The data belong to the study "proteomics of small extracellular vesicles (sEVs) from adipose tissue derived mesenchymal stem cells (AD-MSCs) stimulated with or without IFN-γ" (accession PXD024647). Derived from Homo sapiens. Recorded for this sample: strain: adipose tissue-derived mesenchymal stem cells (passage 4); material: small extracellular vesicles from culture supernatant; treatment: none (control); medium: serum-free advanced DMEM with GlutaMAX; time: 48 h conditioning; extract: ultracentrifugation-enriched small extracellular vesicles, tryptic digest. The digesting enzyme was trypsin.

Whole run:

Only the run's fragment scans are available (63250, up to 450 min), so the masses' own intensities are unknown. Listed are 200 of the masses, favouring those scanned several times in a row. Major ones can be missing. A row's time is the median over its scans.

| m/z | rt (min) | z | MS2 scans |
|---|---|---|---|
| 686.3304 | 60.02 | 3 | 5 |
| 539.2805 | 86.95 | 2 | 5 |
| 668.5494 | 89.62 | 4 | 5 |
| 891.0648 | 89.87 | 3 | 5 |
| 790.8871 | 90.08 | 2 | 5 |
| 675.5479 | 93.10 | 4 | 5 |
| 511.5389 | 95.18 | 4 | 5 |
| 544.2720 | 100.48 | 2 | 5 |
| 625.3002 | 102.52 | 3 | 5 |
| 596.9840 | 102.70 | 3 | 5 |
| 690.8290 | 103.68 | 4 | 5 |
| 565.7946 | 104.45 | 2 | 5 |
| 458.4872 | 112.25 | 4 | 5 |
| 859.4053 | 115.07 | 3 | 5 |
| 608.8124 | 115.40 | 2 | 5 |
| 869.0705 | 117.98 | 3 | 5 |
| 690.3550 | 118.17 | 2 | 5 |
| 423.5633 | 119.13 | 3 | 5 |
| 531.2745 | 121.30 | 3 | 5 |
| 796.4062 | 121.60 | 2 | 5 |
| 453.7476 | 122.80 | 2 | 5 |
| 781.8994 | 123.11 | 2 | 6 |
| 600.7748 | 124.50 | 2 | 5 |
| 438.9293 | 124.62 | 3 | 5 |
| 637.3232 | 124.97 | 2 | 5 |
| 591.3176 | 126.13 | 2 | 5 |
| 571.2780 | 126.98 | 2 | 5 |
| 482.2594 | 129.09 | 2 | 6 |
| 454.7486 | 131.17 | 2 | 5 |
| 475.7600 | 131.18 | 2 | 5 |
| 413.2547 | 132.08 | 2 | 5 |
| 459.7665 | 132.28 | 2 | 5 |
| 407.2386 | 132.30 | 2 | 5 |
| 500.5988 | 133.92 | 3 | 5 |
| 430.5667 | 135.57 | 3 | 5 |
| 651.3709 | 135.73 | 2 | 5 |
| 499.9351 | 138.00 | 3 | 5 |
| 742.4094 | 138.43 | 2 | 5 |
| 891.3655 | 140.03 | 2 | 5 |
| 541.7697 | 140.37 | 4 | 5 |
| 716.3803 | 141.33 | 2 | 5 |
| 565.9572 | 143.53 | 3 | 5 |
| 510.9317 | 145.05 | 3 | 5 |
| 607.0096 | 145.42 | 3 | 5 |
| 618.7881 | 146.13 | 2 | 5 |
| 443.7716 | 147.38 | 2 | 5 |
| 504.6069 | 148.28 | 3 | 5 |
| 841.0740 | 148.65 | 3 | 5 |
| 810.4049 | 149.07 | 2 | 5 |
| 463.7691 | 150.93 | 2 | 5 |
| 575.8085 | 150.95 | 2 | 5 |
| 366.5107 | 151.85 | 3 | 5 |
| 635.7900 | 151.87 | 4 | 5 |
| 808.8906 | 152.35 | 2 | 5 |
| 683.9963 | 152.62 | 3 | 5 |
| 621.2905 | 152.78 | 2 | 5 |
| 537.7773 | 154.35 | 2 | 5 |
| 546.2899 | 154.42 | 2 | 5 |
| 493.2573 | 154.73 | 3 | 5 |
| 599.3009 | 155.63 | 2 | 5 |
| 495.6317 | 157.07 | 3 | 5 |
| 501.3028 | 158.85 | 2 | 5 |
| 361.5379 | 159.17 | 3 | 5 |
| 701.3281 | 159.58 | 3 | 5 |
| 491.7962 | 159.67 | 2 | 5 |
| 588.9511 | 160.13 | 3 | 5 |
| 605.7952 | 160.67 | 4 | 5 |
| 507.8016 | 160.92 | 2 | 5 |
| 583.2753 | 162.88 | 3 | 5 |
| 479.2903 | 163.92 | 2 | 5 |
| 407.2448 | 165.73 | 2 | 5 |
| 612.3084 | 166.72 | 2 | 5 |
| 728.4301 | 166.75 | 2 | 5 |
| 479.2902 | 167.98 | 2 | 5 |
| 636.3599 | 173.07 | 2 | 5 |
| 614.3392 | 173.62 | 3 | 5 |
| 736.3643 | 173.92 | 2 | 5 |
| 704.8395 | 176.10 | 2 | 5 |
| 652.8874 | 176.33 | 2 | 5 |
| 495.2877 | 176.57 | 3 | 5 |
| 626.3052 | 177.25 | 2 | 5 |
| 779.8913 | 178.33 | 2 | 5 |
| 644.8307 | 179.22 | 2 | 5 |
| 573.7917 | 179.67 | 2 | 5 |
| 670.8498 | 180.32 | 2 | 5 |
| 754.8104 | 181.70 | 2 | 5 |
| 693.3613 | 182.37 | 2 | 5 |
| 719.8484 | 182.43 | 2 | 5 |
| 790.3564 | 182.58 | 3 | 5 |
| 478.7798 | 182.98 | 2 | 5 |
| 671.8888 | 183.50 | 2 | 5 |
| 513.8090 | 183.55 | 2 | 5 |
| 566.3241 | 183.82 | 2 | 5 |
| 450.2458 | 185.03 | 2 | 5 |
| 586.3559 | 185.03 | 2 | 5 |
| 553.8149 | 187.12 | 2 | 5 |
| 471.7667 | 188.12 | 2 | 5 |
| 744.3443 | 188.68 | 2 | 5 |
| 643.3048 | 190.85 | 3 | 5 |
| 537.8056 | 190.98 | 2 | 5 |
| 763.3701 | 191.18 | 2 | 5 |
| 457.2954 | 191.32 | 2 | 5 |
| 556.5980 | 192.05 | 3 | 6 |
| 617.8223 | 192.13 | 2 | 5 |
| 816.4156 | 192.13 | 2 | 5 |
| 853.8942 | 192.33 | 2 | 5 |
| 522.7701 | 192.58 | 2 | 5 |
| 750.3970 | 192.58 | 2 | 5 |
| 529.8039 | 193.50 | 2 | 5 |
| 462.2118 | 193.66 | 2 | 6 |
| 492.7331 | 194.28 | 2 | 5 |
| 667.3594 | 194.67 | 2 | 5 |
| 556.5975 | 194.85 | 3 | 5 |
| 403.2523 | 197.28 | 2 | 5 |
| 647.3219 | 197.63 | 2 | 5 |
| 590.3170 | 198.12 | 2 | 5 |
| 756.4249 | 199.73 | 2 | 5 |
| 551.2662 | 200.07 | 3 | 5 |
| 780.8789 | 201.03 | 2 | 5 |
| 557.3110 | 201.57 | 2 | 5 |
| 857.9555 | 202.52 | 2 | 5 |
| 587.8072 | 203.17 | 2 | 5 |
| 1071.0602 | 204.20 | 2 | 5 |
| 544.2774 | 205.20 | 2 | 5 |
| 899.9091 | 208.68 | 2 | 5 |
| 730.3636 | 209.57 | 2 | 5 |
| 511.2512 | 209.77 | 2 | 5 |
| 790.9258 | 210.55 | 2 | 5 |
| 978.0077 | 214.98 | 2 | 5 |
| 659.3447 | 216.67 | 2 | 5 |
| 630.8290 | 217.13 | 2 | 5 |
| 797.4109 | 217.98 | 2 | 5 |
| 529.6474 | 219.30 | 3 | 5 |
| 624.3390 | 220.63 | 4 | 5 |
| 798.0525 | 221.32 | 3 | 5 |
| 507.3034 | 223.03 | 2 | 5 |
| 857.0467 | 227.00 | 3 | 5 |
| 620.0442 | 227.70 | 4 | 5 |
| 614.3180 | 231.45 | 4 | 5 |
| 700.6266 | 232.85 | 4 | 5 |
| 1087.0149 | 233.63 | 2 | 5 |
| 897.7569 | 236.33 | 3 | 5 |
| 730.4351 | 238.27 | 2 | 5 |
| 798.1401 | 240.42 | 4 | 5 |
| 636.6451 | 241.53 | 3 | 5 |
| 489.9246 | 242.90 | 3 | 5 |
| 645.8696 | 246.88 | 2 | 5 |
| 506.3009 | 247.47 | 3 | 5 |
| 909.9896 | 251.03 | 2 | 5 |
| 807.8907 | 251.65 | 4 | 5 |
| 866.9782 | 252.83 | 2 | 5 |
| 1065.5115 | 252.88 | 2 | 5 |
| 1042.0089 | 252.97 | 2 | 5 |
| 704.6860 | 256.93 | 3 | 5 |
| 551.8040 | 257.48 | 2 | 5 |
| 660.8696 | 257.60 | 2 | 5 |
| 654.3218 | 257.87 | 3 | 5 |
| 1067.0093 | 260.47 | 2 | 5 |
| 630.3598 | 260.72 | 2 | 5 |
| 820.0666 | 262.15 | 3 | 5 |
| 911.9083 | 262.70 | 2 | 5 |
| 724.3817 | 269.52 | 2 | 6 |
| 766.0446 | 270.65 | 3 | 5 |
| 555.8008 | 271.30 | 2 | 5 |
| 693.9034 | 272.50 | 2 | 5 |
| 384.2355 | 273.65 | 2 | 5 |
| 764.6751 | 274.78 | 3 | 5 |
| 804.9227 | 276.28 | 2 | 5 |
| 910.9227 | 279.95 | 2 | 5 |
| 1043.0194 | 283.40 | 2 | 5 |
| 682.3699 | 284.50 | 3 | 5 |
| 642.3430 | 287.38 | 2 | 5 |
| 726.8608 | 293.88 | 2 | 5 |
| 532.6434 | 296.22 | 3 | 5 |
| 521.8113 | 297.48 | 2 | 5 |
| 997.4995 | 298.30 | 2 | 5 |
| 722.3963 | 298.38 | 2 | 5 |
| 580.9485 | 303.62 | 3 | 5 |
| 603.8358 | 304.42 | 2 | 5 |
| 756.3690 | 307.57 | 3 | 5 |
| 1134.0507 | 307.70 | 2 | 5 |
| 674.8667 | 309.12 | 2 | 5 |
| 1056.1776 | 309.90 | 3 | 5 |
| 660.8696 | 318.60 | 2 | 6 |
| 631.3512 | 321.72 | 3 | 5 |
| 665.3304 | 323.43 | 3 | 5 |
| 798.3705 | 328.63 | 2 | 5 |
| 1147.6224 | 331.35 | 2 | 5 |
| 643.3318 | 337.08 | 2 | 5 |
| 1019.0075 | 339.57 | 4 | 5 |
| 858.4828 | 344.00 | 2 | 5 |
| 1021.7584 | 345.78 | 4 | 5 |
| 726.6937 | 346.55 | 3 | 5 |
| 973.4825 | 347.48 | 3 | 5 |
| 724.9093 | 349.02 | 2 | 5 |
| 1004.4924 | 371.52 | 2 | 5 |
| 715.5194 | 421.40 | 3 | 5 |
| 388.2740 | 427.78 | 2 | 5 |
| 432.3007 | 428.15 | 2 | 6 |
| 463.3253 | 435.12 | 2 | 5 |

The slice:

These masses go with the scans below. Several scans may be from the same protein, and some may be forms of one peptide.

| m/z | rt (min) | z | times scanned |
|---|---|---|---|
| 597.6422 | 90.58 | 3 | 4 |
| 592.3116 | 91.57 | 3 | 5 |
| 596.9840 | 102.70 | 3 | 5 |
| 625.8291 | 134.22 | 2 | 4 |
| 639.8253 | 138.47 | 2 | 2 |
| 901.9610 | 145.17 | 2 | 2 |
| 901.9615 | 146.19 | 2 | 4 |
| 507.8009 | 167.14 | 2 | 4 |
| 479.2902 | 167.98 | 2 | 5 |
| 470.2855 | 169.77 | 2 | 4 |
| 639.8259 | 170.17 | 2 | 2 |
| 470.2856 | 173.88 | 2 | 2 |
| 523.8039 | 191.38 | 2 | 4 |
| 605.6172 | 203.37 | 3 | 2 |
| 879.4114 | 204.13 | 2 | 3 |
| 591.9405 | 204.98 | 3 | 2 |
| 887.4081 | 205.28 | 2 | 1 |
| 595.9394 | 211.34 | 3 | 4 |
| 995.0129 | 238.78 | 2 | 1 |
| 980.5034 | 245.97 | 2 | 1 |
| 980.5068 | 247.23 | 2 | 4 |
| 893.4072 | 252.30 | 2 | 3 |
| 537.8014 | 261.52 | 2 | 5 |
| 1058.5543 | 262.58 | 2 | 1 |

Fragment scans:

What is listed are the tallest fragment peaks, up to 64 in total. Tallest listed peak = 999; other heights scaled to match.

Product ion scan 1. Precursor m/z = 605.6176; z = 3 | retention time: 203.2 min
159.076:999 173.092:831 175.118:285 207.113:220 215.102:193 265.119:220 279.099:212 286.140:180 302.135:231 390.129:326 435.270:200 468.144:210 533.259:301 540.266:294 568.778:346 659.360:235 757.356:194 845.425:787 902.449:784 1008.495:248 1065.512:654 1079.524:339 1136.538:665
Assignment: TAEYDVAYGE[Carbamidomethyl]SHLFR, medium, 70%
Protein: Collagen alpha-1(VI) chain (COL6A1, P12109), if the peptide is right
Peak identities:
173.092: b2+
175.118: y1+
215.102: DV internal
279.099: YD internal
286.140: DVA internal
302.135: b3+
435.270: y3+
533.259: y8++
568.778: y9++
659.360: y5+
757.356: y12++
845.425: y6+
902.449: y7+
1065.512: y8+
1136.538: y9+

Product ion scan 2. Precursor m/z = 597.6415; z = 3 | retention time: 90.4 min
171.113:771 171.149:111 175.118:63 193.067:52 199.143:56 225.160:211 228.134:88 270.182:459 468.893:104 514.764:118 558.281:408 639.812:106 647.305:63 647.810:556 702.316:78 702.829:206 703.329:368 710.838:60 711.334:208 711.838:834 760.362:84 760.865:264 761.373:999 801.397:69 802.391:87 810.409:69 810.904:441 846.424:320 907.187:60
Assignment: no reliable match

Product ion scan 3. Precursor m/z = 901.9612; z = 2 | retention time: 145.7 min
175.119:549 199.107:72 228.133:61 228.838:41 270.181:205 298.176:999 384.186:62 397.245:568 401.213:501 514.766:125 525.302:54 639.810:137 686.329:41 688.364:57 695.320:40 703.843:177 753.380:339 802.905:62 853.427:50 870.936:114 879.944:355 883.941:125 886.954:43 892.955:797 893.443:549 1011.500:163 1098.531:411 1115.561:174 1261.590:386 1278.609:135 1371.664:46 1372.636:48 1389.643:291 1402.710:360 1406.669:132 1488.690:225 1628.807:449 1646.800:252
Assignment: [Formyl]-VAVVQYSGTGQQRPER, medium, 80%
Protein: Collagen alpha-1(VI) chain (COL6A1, P12109), if the peptide is right
Peak identities:
175.119: y1+
199.107: b2+
228.133: VQ internal
270.181: a3+
298.176: b3+
384.186: y3-NH3+
397.245: b4+
401.213: y3+
514.766: y9++
525.302: b5+
639.810: y11++
688.364: b6+
695.320: y12-NH3++
703.843: y12++
753.380: y13++
802.905: y14++
853.427: y7-NH3+
892.955: precursor-H2O++
893.443: precursor-NH3++
1011.500: y9-NH3+
1098.531: y10-NH3+
1115.561: y10+
1261.590: y11-NH3+
1278.609: y11+
1389.643: y12-NH3+
1402.710: b13+
1406.669: y12+
1488.690: y13-NH3+
1628.807: b15+

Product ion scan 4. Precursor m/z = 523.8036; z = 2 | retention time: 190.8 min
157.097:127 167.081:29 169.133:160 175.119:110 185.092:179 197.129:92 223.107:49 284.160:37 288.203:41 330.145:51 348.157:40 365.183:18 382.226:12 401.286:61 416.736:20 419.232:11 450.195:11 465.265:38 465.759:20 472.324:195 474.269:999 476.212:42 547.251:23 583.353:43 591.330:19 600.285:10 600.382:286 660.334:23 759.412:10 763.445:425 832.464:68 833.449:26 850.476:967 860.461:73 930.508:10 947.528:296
Assignment: VPSYQALLR, high, 99%
Protein: Collagen alpha-1(VI) chain (COL6A1, P12109)
Peak identities:
157.097: PS-CO internal
167.081: PS-H2O internal
169.133: a2+
175.119: y1+
185.092: PS internal
197.129: b2+
284.160: b3+
288.203: y2+
330.145: PSY-H2O internal
348.157: PSY internal
382.226: y6++
401.286: y3+
416.736: y7-H2O++
450.195: SYQA internal
465.265: y8-H2O++
465.759: y8-NH3++
472.324: y4+
474.269: y8++
476.212: PSYQ internal
547.251: PSYQA internal
583.353: y5-NH3+
600.382: y5+
660.334: PSYQAL internal
763.445: y6+
832.464: y7-H2O+
833.449: y7-NH3+
850.476: y7+
930.508: y8-NH3+
947.528: y8+

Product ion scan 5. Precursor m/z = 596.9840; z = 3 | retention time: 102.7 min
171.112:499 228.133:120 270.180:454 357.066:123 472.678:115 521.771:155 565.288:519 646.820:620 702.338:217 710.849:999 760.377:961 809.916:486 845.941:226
Assignment: VAVVQYSGTGQQRPE[Methyl]R, very low, 30%; else VAVVQYSGTGQQR[Methyl]PER, very low, 5%
Protein: Collagen alpha-1(VI) chain (COL6A1, P12109), if the peptide is right
Peak identities (top candidate):
171.112: b2+
228.133: VQ internal
270.180: b3+
521.771: y9++
565.288: y10++
646.820: y11++
702.338: y12-NH3++
710.849: y12++
760.377: y13++
809.916: y14++

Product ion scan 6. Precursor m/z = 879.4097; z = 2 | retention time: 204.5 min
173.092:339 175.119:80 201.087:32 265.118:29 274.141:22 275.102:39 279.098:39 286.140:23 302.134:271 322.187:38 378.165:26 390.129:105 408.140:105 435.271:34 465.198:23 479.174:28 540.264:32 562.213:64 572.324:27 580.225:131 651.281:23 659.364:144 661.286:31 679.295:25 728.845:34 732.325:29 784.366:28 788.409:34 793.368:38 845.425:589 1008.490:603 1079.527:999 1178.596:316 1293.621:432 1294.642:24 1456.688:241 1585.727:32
Assignment: TAEYDVAYGESHLFR, high, 99%
Protein: Collagen alpha-1(VI) chain (COL6A1, P12109)
Peak identities:
173.092: b2+
175.119: y1+
201.087: AE internal
274.141: a3+
279.098: YD internal
286.140: DVA internal
302.134: b3+
322.187: y2+
378.165: YDV internal
390.129: EYD-H2O internal
408.140: EYD internal
435.271: y3+
465.198: b4+
479.174: AEYD internal
540.264: y9++
562.213: b5-H2O+
580.225: b5+
659.364: y5+
661.286: b6-H2O+
679.295: b6+
728.845: y12++
732.325: b7-H2O+
784.366: y13-H2O++
788.409: y6+
793.368: y13++
845.425: y7+
1008.490: y8+
1079.527: y9+
1178.596: y10+
1293.621: y11+
1456.688: y12+
1585.727: y13+

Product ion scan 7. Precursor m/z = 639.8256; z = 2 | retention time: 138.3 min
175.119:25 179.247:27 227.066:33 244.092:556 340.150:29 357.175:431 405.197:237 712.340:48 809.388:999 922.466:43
Assignment: DQLLPPS[Formyl]PNNR, medium, 80%
Protein: Collagen alpha-1(VI) chain (COL6A1, P12109), if the peptide is right
Peak identities:
175.119: y1+
227.066: b2-NH3+
244.092: b2+
340.150: b3-NH3+
357.175: b3+
405.197: y7++
712.340: y6+
809.388: y7+
922.466: y8+

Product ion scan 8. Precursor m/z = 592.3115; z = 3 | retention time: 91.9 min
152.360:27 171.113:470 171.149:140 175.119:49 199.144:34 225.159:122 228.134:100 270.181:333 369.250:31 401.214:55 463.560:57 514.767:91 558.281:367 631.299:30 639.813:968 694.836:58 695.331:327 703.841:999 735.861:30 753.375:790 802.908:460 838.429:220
Assignment: VAVVQYSGTGQQRPER, high, 99%
Protein: Collagen alpha-1(VI) chain (COL6A1, P12109)
Peak identities:
171.113: b2+
171.149: VV-CO internal
175.119: y1+
199.144: VV internal
228.134: VQ internal
270.181: b3+
369.250: b4+
401.214: y3+
514.767: y9++
558.281: y10++
631.299: y11-NH3++
639.813: y11++
694.836: y12-H2O++
695.331: y12-NH3++
703.841: y12++
753.375: y13++
802.908: y14++
838.429: y15++

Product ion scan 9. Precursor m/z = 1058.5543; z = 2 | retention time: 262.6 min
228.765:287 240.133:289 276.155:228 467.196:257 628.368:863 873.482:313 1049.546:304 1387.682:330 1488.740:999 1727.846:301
Assignment: [Formyl]-RLLLFSDGNSQGATPAAIEK, very low, 25%; else RLLLFS[Formyl]DGNSQGATPAAIEK, very low, 10%
Protein: Collagen alpha-1(VI) chain (COL6A1, P12109), if the peptide is right
Peak identities (top candidate):
240.133: PAA internal
276.155: y2+
628.368: y6+
873.482: b7+
1049.546: precursor-H2O++
1387.682: b13+
1488.740: b14+
1727.846: b17+

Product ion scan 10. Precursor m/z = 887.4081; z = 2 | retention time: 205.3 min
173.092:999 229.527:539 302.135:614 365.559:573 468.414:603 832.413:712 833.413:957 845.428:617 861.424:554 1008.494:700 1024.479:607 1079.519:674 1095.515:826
Assignment: TAEYDVAYGESH[Oxidation]LFR, very low, 30%
Protein: Collagen alpha-1(VI) chain (COL6A1, P12109), if the peptide is right
Peak identities:
173.092: b2+
302.135: b3+
861.424: y7+
1024.479: y8+
1095.515: y9+

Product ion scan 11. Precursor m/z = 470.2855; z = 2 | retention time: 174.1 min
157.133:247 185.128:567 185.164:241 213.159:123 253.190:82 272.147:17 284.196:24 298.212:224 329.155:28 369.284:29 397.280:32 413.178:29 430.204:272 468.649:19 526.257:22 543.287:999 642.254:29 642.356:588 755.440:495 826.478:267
Assignment: IALVITD[Dehydrated]GR, medium, 75%; else IALVIT[Dehydrated]DGR, very low, 10%
Protein: Collagen alpha-1(VI) chain (COL6A1, P12109)
Peak identities (top candidate):
157.133: a2+
185.128: b2+
185.164: LV-CO internal
213.159: LV internal
272.147: y5++
284.196: ALV internal
298.212: b3+
329.155: y3+
369.284: a4+
397.280: b4+
413.178: y4-NH3+
430.204: y4+
526.257: y5-NH3+
543.287: y5+
642.356: y6+
755.440: y7+
826.478: y8+

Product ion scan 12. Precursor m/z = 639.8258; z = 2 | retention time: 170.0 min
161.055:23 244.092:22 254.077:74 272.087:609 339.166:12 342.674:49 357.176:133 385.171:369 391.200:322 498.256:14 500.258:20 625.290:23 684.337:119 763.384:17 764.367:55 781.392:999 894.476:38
Assignment: [Formyl]-DQLLPPSPNNR, fairly high, 85%
Protein: Collagen alpha-1(VI) chain (COL6A1, P12109)
Peak identities:
244.092: a2+
254.077: b2-H2O+
272.087: b2+
342.674: y6++
357.176: a3+
385.171: b3+
391.200: y7++
498.256: b4+
500.258: y4+
684.337: y6+
763.384: y7-H2O+
764.367: y7-NH3+
781.392: y7+
894.476: y8+

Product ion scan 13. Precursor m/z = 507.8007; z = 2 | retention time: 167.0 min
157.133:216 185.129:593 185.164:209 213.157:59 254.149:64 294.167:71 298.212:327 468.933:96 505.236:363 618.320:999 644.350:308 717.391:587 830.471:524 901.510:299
Assignment: IALVITD[Carbamidomethyl]GR, medium, 70%
Protein: Collagen alpha-1(VI) chain (COL6A1, P12109), if the peptide is right
Peak identities:
157.133: a2+
185.129: b2+
185.164: LV-CO internal
213.157: LV internal
298.212: b3+
505.236: y4+
618.320: y5+
717.391: y6+
830.471: y7+
901.510: y8+

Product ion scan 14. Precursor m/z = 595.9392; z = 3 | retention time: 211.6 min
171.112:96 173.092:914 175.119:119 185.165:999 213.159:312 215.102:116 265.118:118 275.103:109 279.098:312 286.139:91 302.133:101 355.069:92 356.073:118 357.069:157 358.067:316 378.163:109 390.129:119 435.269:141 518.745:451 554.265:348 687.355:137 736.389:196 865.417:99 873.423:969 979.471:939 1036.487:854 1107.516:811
Compared with scan 6, this peptide measures about 27.99 Da heavier. Shared peaks include scan 6's b2+, b3+, y1+ and y3+. Shifted by that mass, divided by the ion's charge: scan 6's y5+ to 687.355, y7+ to 873.423, y8+ to 1036.487, y9+ to 1107.516, y9++ to 554.265.
Assignment: TAEYDVAYGES[Formyl]HLFR, fairly high, 85%
Protein: Collagen alpha-1(VI) chain (COL6A1, P12109)
Peak identities:
171.112: VA internal
173.092: b2+
175.119: y1+
215.102: DV internal
279.098: YD internal
286.139: DVA internal
302.133: b3+
378.163: YDV internal
435.269: y3+
518.745: y8++
554.265: y9++
687.355: y5+
873.423: y7+
1036.487: y8+
1107.516: y9+

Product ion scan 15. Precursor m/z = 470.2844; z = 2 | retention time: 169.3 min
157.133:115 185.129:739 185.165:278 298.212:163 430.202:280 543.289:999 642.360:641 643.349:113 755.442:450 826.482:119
Assignment: IALVITD[Dehydrated]GR, low, 50%; else IALVIT[Dehydrated]DGR, low, 40%
Protein: Collagen alpha-1(VI) chain (COL6A1, P12109)
Peak identities (top candidate):
157.133: a2+
185.129: b2+
298.212: b3+
430.202: y4+
543.289: y5+
642.360: y6+
755.442: y7+
826.482: y8+

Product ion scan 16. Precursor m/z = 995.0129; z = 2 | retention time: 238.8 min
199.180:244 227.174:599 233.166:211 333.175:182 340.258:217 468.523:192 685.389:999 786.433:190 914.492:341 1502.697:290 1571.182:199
Assignment: LLLFSDGNSQGATPAAIE[Carbamidomethyl]K, low, 40%
Protein: Collagen alpha-1(VI) chain (COL6A1, P12109), if the peptide is right
Peak identities:
199.180: a2+
227.174: b2+
333.175: y2+
340.258: b3+
685.389: y6+
786.433: y7+
914.492: y9+
1502.697: y15+

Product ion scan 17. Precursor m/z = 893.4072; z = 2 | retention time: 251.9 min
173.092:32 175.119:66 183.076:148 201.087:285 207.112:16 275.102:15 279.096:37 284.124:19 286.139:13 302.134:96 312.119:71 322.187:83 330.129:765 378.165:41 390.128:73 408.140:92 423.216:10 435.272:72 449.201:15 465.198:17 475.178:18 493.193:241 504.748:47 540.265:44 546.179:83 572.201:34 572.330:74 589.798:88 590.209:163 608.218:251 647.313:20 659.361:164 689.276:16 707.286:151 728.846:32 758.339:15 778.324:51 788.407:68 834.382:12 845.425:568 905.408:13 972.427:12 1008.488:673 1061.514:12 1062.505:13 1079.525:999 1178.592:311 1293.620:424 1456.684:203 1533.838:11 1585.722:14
Relative to scan 6, the neutral mass is about 27.99 Da heavier. Shared peaks include that scan's y8+, y9+, y9++, y10+, y11+, y12+, y12++ and y13+. Moved by the same mass: that scan's b2+ to 201.087, b3+ to 330.129, b4+ to 493.193, b5+ to 608.218, b6+ to 707.286.
Assignment: [Formyl]-TAEYDVAYGESHLFR, fairly high, 85%
Protein: Collagen alpha-1(VI) chain (COL6A1, P12109)
Peak identities:
173.092: a2+
175.119: y1+
183.076: b2-H2O+
201.087: b2+
279.096: YD internal
286.139: DVA internal
302.134: a3+
312.119: b3-H2O+
322.187: y2+
330.129: b3+
378.165: YDV internal
390.128: EYD-H2O internal
408.140: EYD internal
423.216: y7++
435.272: y3+
449.201: YDVA internal
465.198: a4+
475.178: b4-H2O+
493.193: b4+
504.748: y8++
540.265: y9++
572.330: y4+
589.798: y10++
590.209: b5-H2O+
608.218: b5+
647.313: y11++
659.361: y5+
689.276: b6-H2O+
707.286: b6+
728.846: y12++
778.324: b7+
788.407: y6+
845.425: y7+
1008.488: y8+
1061.514: y9-H2O+
1062.505: y9-NH3+
1079.525: y9+
1178.592: y10+
1293.620: y11+
1456.684: y12+
1585.722: y13+

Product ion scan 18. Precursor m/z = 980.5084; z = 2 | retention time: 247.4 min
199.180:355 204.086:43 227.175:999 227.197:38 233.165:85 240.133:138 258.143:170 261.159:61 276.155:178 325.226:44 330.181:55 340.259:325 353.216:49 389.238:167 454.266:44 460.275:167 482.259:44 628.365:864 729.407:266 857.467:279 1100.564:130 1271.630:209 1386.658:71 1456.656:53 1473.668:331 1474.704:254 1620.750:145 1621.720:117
Assignment: LLLFSDGNS[Formyl]QGATPAAIEK, fairly high, 85%
Protein: Collagen alpha-1(VI) chain (COL6A1, P12109)
Peak identities:
199.180: a2+
227.175: b2+
233.165: LF-CO internal
240.133: PAA internal
258.143: y2-H2O+
261.159: LF internal
276.155: y2+
340.259: b3+
353.216: PAAI internal
389.238: y3+
460.275: y4+
482.259: PAAIE internal
628.365: y6+
729.407: y7+
857.467: y9+
1100.564: y11+
1271.630: y13+
1386.658: y14+
1456.656: y15-NH3+
1473.668: y15+
1620.750: y16+

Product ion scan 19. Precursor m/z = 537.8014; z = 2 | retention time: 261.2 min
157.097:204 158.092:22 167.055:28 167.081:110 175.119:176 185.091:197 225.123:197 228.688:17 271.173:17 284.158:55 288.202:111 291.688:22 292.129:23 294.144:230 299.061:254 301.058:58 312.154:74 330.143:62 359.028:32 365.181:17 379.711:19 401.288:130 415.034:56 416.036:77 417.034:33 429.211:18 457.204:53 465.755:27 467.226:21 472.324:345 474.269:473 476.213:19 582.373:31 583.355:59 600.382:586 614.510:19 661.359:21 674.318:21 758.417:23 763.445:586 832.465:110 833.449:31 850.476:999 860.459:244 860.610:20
Relative to scan 4, this peptide measures about 28.00 Da heavier. Recurring here: that scan's y1+, y2+, y3+, y4+, y5+, y6+, y7+ and y8++. Moved by the same mass: scan 4's b2+ to 225.123, b3+ to 312.154.
Assignment: [Formyl]-VPSYQALLR, fairly high, 85%
Protein: Collagen alpha-1(VI) chain (COL6A1, P12109)
Peak identities:
157.097: PS-CO internal
158.092: y1-NH3+
167.081: PS-H2O internal
175.119: y1+
185.091: PS internal
225.123: b2+
271.173: y2-NH3+
284.158: a3+
288.202: y2+
292.129: YQ internal
294.144: b3-H2O+
312.154: b3+
401.288: y3+
457.204: b4-H2O+
465.755: y8-NH3++
472.324: y4+
474.269: y8++
476.213: PSYQ internal
583.355: y5-NH3+
600.382: y5+
674.318: b6+
763.445: y6+
832.465: y7-H2O+
833.449: y7-NH3+
850.476: y7+

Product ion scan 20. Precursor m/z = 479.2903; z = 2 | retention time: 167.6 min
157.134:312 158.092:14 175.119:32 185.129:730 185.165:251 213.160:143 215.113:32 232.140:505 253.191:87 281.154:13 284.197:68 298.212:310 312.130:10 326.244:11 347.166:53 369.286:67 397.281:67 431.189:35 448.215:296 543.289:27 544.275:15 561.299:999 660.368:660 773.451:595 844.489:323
Assignment: IALVITDGR, high, 99%
Protein: Collagen alpha-1(VI) chain (COL6A1, P12109)
Peak identities:
157.134: a2+
158.092: y1-NH3+
175.119: y1+
185.129: b2+
185.165: LV-CO internal
213.160: LV internal
215.113: y2-NH3+
232.140: y2+
281.154: y5++
284.197: ALV internal
298.212: b3+
326.244: LVI internal
347.166: y3+
369.286: a4+
397.281: b4+
431.189: y4-NH3+
448.215: y4+
543.289: y5-H2O+
544.275: y5-NH3+
561.299: y5+
660.368: y6+
773.451: y7+
844.489: y8+

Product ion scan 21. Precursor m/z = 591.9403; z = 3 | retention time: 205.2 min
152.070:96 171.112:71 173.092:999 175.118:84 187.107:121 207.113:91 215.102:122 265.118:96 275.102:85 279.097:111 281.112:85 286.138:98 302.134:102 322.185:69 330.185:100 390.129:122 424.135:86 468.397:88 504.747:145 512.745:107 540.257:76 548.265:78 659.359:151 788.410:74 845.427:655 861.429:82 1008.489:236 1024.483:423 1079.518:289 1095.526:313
Assignment: no peptide assigned

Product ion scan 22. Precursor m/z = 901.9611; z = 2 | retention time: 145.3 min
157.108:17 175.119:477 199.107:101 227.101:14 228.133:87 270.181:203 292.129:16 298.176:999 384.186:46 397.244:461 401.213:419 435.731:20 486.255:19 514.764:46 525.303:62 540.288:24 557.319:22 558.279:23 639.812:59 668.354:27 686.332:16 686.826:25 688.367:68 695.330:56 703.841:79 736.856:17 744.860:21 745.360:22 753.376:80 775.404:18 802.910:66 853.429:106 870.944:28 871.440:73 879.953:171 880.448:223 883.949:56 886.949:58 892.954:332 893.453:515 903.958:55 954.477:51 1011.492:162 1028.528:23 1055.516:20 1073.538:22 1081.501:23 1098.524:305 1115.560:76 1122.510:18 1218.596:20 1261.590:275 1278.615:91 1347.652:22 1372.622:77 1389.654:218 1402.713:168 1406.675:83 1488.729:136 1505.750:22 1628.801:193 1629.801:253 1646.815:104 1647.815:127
Relative to scan 8, this peptide measures about 27.99 Da heavier. The peaks in common include that scan's y1+, y3+, y9++, y10++, y11++, y12++, y13++ and y14++. Shifted by that mass: scan 8's b2+ to 199.107, b3+ to 298.176, b4+ to 397.244.
Assignment: [Formyl]-VAVVQYSGTGQQRPER, fairly high, 85%
Protein: Collagen alpha-1(VI) chain (COL6A1, P12109)
Peak identities:
157.108: y1-H2O+
175.119: y1+
199.107: b2+
227.101: PE internal
228.133: VQ internal
270.181: a3+
292.129: QY internal
298.176: b3+
384.186: y3-NH3+
397.244: b4+
401.213: y3+
486.255: y8++
514.764: y9++
525.303: b5+
540.288: y4-NH3+
557.319: y4+
558.279: y10++
639.812: y11++
688.367: b6+
695.330: y12-NH3++
703.841: y12++
744.860: y13-NH3++
745.360: y13-NH3++ isotope
753.376: y13++
775.404: b7+
802.910: y14++
853.429: y7-NH3+
892.954: precursor-H2O++
893.453: precursor-NH3++
954.477: y8-NH3+
1011.492: y9-NH3+
1028.528: y9+
1098.524: y10-NH3+
1115.560: y10+
1261.590: y11-NH3+
1278.615: y11+
1389.654: y12-NH3+
1402.713: b13+
1406.675: y12+
1488.729: y13-NH3+
1505.750: y13+
1628.801: b15+
1629.801: b15+ isotope

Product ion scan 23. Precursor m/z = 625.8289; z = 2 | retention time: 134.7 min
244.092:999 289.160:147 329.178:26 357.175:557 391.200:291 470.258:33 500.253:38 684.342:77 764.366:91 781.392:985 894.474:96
Against scan 12, the neutral mass is about 27.99 Da lighter. The peaks in common include scan 12's y4+, y6+, y7+, y7++ and y8+. Moved by the same mass: scan 12's b2+ to 244.092, b3+ to 357.175, b4+ to 470.258.
Assignment: DQLLPPSPNNR, high, 99%
Protein: Collagen alpha-1(VI) chain (COL6A1, P12109)
Peak identities:
244.092: b2+
289.160: y2+
329.178: a3+
357.175: b3+
391.200: y7++
470.258: b4+
500.253: y4+
684.342: y6+
764.366: y7-NH3+
781.392: y7+
894.474: y8+

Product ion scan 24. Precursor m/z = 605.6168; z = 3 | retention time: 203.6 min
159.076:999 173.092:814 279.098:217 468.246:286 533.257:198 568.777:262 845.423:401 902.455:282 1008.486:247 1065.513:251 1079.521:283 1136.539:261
Assignment: TAEYDVAYGESH[Carbamidomethyl]LFR, very low, 20%; else TAEYDVAYGE[Carbamidomethyl]SHLFR, very low, 15%
Protein: Collagen alpha-1(VI) chain (COL6A1, P12109), if the peptide is right
Peak identities (top candidate):
173.092: b2+
279.098: YD internal
533.257: y8++
568.777: y9++
845.423: y6+
902.455: y7+
1065.513: y8+
1136.539: y9+

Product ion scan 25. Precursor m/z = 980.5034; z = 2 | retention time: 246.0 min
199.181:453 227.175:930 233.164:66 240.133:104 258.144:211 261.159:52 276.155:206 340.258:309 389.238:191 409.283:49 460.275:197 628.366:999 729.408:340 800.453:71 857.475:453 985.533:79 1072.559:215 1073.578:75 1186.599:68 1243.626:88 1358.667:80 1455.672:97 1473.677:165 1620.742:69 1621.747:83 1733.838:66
Same precursor as scan 18. A modification may sit on another residue here, which would move the fragments between the two sites. Recurring here: scan 18's y2+, y3+, y4+, y6+, y7+, y9+, y15+ and y16+.
Assignment: LLLFS[Formyl]DGNSQGATPAAIEK, fairly high, 90%
Protein: Collagen alpha-1(VI) chain (COL6A1, P12109)
Peak identities:
199.181: a2+
227.175: b2+
233.164: LF-CO internal
240.133: PAA internal
258.144: y2-H2O+
261.159: LF internal
276.155: y2+
340.258: b3+
389.238: y3+
460.275: y4+
628.366: y6+
729.408: y7+
800.453: y8+
857.475: y9+
985.533: y10+
1072.559: y11+
1186.599: y12+
1243.626: y13+
1358.667: y14+
1455.672: y15-H2O+
1473.677: y15+
1620.742: y16+
1621.747: y16+ isotope
1733.838: y17+

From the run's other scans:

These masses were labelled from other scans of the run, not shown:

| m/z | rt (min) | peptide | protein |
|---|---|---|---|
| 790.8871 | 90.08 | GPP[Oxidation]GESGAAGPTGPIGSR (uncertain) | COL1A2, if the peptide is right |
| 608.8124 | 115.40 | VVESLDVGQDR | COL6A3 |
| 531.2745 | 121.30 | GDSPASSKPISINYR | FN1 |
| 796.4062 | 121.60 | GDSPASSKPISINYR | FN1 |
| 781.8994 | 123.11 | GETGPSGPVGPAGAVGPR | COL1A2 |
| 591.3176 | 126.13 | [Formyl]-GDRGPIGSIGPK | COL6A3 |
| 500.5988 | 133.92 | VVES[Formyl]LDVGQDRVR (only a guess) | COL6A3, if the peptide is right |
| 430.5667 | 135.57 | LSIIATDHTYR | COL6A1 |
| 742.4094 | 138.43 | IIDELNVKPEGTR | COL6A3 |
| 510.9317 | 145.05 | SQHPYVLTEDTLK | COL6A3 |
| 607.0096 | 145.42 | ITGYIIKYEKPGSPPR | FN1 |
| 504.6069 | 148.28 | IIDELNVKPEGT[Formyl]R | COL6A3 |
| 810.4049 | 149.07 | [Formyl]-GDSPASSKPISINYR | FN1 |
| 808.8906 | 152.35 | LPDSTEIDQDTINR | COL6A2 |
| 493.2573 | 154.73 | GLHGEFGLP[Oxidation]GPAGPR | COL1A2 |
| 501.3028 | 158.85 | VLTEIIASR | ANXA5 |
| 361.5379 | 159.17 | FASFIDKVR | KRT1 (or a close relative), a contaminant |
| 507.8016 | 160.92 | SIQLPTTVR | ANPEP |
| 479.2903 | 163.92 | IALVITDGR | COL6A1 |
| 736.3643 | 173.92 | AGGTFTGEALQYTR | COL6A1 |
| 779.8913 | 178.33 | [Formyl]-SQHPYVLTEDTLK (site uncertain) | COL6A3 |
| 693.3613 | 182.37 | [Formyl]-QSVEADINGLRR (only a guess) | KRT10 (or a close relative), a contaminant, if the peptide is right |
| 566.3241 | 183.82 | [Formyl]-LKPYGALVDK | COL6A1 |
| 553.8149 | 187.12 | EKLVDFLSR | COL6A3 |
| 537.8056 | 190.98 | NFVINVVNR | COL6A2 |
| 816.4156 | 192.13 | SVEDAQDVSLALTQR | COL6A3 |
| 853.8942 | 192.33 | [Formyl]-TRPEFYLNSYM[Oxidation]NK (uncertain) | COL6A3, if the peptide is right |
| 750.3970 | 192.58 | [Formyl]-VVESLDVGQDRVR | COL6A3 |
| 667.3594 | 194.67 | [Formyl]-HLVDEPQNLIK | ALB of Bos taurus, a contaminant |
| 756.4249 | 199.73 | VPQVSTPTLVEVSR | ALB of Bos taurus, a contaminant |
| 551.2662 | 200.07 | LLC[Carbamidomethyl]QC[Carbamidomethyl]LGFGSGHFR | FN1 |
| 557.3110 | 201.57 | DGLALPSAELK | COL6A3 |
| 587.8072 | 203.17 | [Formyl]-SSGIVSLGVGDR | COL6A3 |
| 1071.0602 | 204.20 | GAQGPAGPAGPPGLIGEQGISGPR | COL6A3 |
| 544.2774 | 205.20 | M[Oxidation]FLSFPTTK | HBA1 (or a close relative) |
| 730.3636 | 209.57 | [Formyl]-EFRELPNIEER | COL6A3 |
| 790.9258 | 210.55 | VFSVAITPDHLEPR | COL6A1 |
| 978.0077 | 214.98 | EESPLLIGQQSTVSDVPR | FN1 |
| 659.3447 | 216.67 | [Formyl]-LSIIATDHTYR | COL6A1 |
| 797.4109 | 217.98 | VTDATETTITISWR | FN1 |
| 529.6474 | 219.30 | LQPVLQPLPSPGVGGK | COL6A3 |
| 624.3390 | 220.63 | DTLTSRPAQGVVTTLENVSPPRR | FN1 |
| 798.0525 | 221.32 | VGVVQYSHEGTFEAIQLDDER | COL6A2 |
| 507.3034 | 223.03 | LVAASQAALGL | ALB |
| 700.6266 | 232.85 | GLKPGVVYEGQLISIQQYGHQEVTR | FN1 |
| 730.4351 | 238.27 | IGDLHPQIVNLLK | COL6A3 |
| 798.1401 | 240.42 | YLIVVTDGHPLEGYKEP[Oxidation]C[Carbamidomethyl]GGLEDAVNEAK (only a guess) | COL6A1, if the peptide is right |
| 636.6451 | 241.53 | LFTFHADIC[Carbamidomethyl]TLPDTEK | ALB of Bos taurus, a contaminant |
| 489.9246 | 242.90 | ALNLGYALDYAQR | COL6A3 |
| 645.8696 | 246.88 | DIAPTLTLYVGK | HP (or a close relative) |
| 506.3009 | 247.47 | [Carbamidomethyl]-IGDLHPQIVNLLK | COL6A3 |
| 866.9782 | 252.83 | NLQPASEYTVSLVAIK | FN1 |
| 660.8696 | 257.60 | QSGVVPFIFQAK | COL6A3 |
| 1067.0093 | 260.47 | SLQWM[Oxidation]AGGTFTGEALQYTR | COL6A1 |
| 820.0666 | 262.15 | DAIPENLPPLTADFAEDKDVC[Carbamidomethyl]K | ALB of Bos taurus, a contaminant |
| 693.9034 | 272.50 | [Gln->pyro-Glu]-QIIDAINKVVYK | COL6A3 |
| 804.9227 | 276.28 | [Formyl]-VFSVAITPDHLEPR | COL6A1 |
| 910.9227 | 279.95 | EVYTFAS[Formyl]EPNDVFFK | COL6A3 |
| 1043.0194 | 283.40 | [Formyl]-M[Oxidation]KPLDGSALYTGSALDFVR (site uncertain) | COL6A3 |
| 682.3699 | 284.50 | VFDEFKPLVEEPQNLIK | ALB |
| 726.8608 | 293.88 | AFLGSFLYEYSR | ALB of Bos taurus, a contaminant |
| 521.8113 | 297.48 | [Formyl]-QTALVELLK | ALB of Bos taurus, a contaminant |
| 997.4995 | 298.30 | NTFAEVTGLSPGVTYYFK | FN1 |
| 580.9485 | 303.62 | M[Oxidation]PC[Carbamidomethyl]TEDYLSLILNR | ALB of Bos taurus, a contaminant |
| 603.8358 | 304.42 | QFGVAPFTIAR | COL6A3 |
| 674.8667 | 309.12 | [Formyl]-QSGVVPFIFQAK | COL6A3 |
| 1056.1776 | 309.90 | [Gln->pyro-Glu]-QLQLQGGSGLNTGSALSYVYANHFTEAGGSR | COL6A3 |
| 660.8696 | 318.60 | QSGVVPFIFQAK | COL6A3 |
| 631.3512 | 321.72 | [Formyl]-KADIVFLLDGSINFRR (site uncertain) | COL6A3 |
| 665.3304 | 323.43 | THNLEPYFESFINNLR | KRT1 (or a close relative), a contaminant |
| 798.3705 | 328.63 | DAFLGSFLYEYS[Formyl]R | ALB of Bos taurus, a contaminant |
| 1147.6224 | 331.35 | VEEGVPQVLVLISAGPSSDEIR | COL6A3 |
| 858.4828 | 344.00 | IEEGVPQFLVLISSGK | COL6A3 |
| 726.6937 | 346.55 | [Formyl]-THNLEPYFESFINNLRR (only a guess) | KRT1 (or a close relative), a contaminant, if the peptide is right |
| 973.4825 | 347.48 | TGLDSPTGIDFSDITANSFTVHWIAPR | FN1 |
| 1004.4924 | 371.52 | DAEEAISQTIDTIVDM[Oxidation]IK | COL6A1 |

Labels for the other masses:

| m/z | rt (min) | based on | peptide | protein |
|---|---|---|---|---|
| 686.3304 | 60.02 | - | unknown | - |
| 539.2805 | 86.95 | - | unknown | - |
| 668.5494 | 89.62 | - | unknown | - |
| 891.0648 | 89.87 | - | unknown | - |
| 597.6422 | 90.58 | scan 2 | unknown | - |
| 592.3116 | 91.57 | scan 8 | VAVVQYSGTGQQRPER | COL6A1 |
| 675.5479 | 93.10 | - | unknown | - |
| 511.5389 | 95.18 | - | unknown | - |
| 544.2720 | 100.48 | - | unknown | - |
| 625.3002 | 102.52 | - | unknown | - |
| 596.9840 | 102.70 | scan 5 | VAVVQYSGTGQQRPE[Methyl]R (only a guess) | COL6A1, if the peptide is right |
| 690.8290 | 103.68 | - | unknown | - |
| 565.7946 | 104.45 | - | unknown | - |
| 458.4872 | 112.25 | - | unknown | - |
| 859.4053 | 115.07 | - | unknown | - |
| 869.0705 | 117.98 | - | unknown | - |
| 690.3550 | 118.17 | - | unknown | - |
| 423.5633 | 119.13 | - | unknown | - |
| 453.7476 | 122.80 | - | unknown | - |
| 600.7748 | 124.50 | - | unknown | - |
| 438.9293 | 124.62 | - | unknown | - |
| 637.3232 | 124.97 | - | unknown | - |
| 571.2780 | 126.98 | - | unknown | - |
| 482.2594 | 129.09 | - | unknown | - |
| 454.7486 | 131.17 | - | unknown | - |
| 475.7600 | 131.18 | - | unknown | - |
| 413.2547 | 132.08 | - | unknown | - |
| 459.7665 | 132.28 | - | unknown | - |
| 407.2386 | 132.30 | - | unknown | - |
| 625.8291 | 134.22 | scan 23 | DQLLPPSPNNR | COL6A1 |
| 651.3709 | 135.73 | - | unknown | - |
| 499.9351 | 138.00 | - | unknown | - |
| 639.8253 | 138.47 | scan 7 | DQLLPPS[Formyl]PNNR (uncertain) | COL6A1, if the peptide is right |
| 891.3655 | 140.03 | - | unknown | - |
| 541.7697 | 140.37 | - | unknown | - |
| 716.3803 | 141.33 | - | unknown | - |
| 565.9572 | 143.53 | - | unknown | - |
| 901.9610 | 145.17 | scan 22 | [Formyl]-VAVVQYSGTGQQRPER | COL6A1 |
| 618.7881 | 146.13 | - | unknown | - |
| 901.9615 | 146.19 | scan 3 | [Formyl]-VAVVQYSGTGQQRPER (uncertain) | COL6A1, if the peptide is right |
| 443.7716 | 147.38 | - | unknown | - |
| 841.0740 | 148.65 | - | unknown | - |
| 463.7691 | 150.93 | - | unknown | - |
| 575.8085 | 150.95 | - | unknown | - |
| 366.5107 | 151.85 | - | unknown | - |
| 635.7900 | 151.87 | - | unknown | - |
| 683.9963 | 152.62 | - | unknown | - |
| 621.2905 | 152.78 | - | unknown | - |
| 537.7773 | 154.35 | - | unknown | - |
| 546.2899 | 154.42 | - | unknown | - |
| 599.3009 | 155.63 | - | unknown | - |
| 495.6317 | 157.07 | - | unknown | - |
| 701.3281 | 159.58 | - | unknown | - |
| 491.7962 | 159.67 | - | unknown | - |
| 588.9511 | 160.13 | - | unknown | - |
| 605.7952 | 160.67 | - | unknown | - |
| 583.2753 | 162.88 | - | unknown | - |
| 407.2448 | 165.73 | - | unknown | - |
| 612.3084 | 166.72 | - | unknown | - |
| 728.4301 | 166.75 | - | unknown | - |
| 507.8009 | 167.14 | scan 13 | IALVITD[Carbamidomethyl]GR (uncertain) | COL6A1, if the peptide is right |
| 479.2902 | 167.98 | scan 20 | IALVITDGR | COL6A1 |
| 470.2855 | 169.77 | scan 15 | IALVITD[Dehydrated]GR (site uncertain) | COL6A1 |
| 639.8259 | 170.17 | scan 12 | [Formyl]-DQLLPPSPNNR | COL6A1 |
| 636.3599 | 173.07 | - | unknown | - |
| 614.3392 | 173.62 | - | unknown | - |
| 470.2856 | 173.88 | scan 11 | IALVITD[Dehydrated]GR (site uncertain) | COL6A1 |
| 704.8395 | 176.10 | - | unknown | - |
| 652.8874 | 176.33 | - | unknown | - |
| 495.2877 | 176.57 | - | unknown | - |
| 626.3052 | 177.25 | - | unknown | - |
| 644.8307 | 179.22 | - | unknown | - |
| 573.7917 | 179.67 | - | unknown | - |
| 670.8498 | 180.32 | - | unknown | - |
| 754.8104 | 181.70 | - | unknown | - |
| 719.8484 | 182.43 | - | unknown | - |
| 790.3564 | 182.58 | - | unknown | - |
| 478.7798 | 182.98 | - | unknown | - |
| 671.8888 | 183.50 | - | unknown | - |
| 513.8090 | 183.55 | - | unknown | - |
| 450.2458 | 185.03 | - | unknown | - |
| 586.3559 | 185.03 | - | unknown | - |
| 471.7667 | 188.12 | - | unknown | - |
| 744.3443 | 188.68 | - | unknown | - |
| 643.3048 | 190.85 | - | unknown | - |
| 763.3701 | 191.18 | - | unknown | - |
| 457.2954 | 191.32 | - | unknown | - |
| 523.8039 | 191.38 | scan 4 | VPSYQALLR | COL6A1 |
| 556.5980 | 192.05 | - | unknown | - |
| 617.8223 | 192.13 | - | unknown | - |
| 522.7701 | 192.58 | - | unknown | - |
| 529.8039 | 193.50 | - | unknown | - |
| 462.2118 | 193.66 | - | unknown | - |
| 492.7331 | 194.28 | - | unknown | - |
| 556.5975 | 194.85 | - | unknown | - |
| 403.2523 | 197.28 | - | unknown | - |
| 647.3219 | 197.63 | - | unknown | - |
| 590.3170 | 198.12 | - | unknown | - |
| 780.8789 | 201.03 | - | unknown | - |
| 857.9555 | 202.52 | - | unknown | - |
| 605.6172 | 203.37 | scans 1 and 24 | TAEYDVAYGE[Carbamidomethyl]SHLFR (uncertain) | COL6A1, if the peptide is right |
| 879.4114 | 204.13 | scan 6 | TAEYDVAYGESHLFR | COL6A1 |
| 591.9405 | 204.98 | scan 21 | unknown | - |
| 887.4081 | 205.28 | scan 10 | TAEYDVAYGESH[Oxidation]LFR (only a guess) | COL6A1, if the peptide is right |
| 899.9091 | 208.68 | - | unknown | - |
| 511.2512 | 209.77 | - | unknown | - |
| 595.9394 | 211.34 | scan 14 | TAEYDVAYGES[Formyl]HLFR | COL6A1 |
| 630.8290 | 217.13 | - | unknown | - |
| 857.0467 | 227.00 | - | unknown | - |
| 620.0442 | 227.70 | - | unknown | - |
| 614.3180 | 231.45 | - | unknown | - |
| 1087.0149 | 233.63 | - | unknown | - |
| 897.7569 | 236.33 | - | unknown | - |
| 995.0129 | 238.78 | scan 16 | LLLFSDGNSQGATPAAIE[Carbamidomethyl]K (only a guess) | COL6A1, if the peptide is right |
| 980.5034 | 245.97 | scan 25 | LLLFS[Formyl]DGNSQGATPAAIEK | COL6A1 |
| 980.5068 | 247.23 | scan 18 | LLLFSDGNS[Formyl]QGATPAAIEK | COL6A1 |
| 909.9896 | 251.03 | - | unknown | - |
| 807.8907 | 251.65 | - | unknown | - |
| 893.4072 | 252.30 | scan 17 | [Formyl]-TAEYDVAYGESHLFR | COL6A1 |
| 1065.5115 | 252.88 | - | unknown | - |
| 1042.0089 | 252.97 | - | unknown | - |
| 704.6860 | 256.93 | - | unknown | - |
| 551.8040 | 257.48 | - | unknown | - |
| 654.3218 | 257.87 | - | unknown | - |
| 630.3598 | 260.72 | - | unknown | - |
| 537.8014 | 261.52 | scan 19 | [Formyl]-VPSYQALLR | COL6A1 |
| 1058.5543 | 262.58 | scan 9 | [Formyl]-RLLLFSDGNSQGATPAAIEK (only a guess) | COL6A1, if the peptide is right |
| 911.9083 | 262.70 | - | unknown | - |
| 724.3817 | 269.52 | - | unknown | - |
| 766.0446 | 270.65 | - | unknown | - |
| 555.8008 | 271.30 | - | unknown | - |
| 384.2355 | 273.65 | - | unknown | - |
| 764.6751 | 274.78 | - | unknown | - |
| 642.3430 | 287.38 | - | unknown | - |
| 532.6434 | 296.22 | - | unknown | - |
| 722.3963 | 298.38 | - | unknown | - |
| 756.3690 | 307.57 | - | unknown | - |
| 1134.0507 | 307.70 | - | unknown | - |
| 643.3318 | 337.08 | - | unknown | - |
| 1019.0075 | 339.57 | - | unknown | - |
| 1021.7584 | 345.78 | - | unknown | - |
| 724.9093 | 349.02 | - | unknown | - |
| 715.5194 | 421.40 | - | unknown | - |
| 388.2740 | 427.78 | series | likely a PEG-type polymer or detergent, in a series 44.026 Da apart in neutral mass | - |
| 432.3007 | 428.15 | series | likely a PEG-type polymer or detergent, in a series 44.026 Da apart in neutral mass | - |
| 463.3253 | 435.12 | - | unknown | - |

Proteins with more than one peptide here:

- Scans 4, 6, 8, 11, 12, 14, 15, 17, 18, 19, 20, 22, 23 and 25: 6 peptides of Collagen alpha-1(VI) chain (COL6A1, P12109). These scans cover residues 712-731, 873-888, 939-957 and 991-1014 of its 1028 residues. Scans 1, 3, 5, 7, 9, 10, 13, 16 and 24 may belong here too.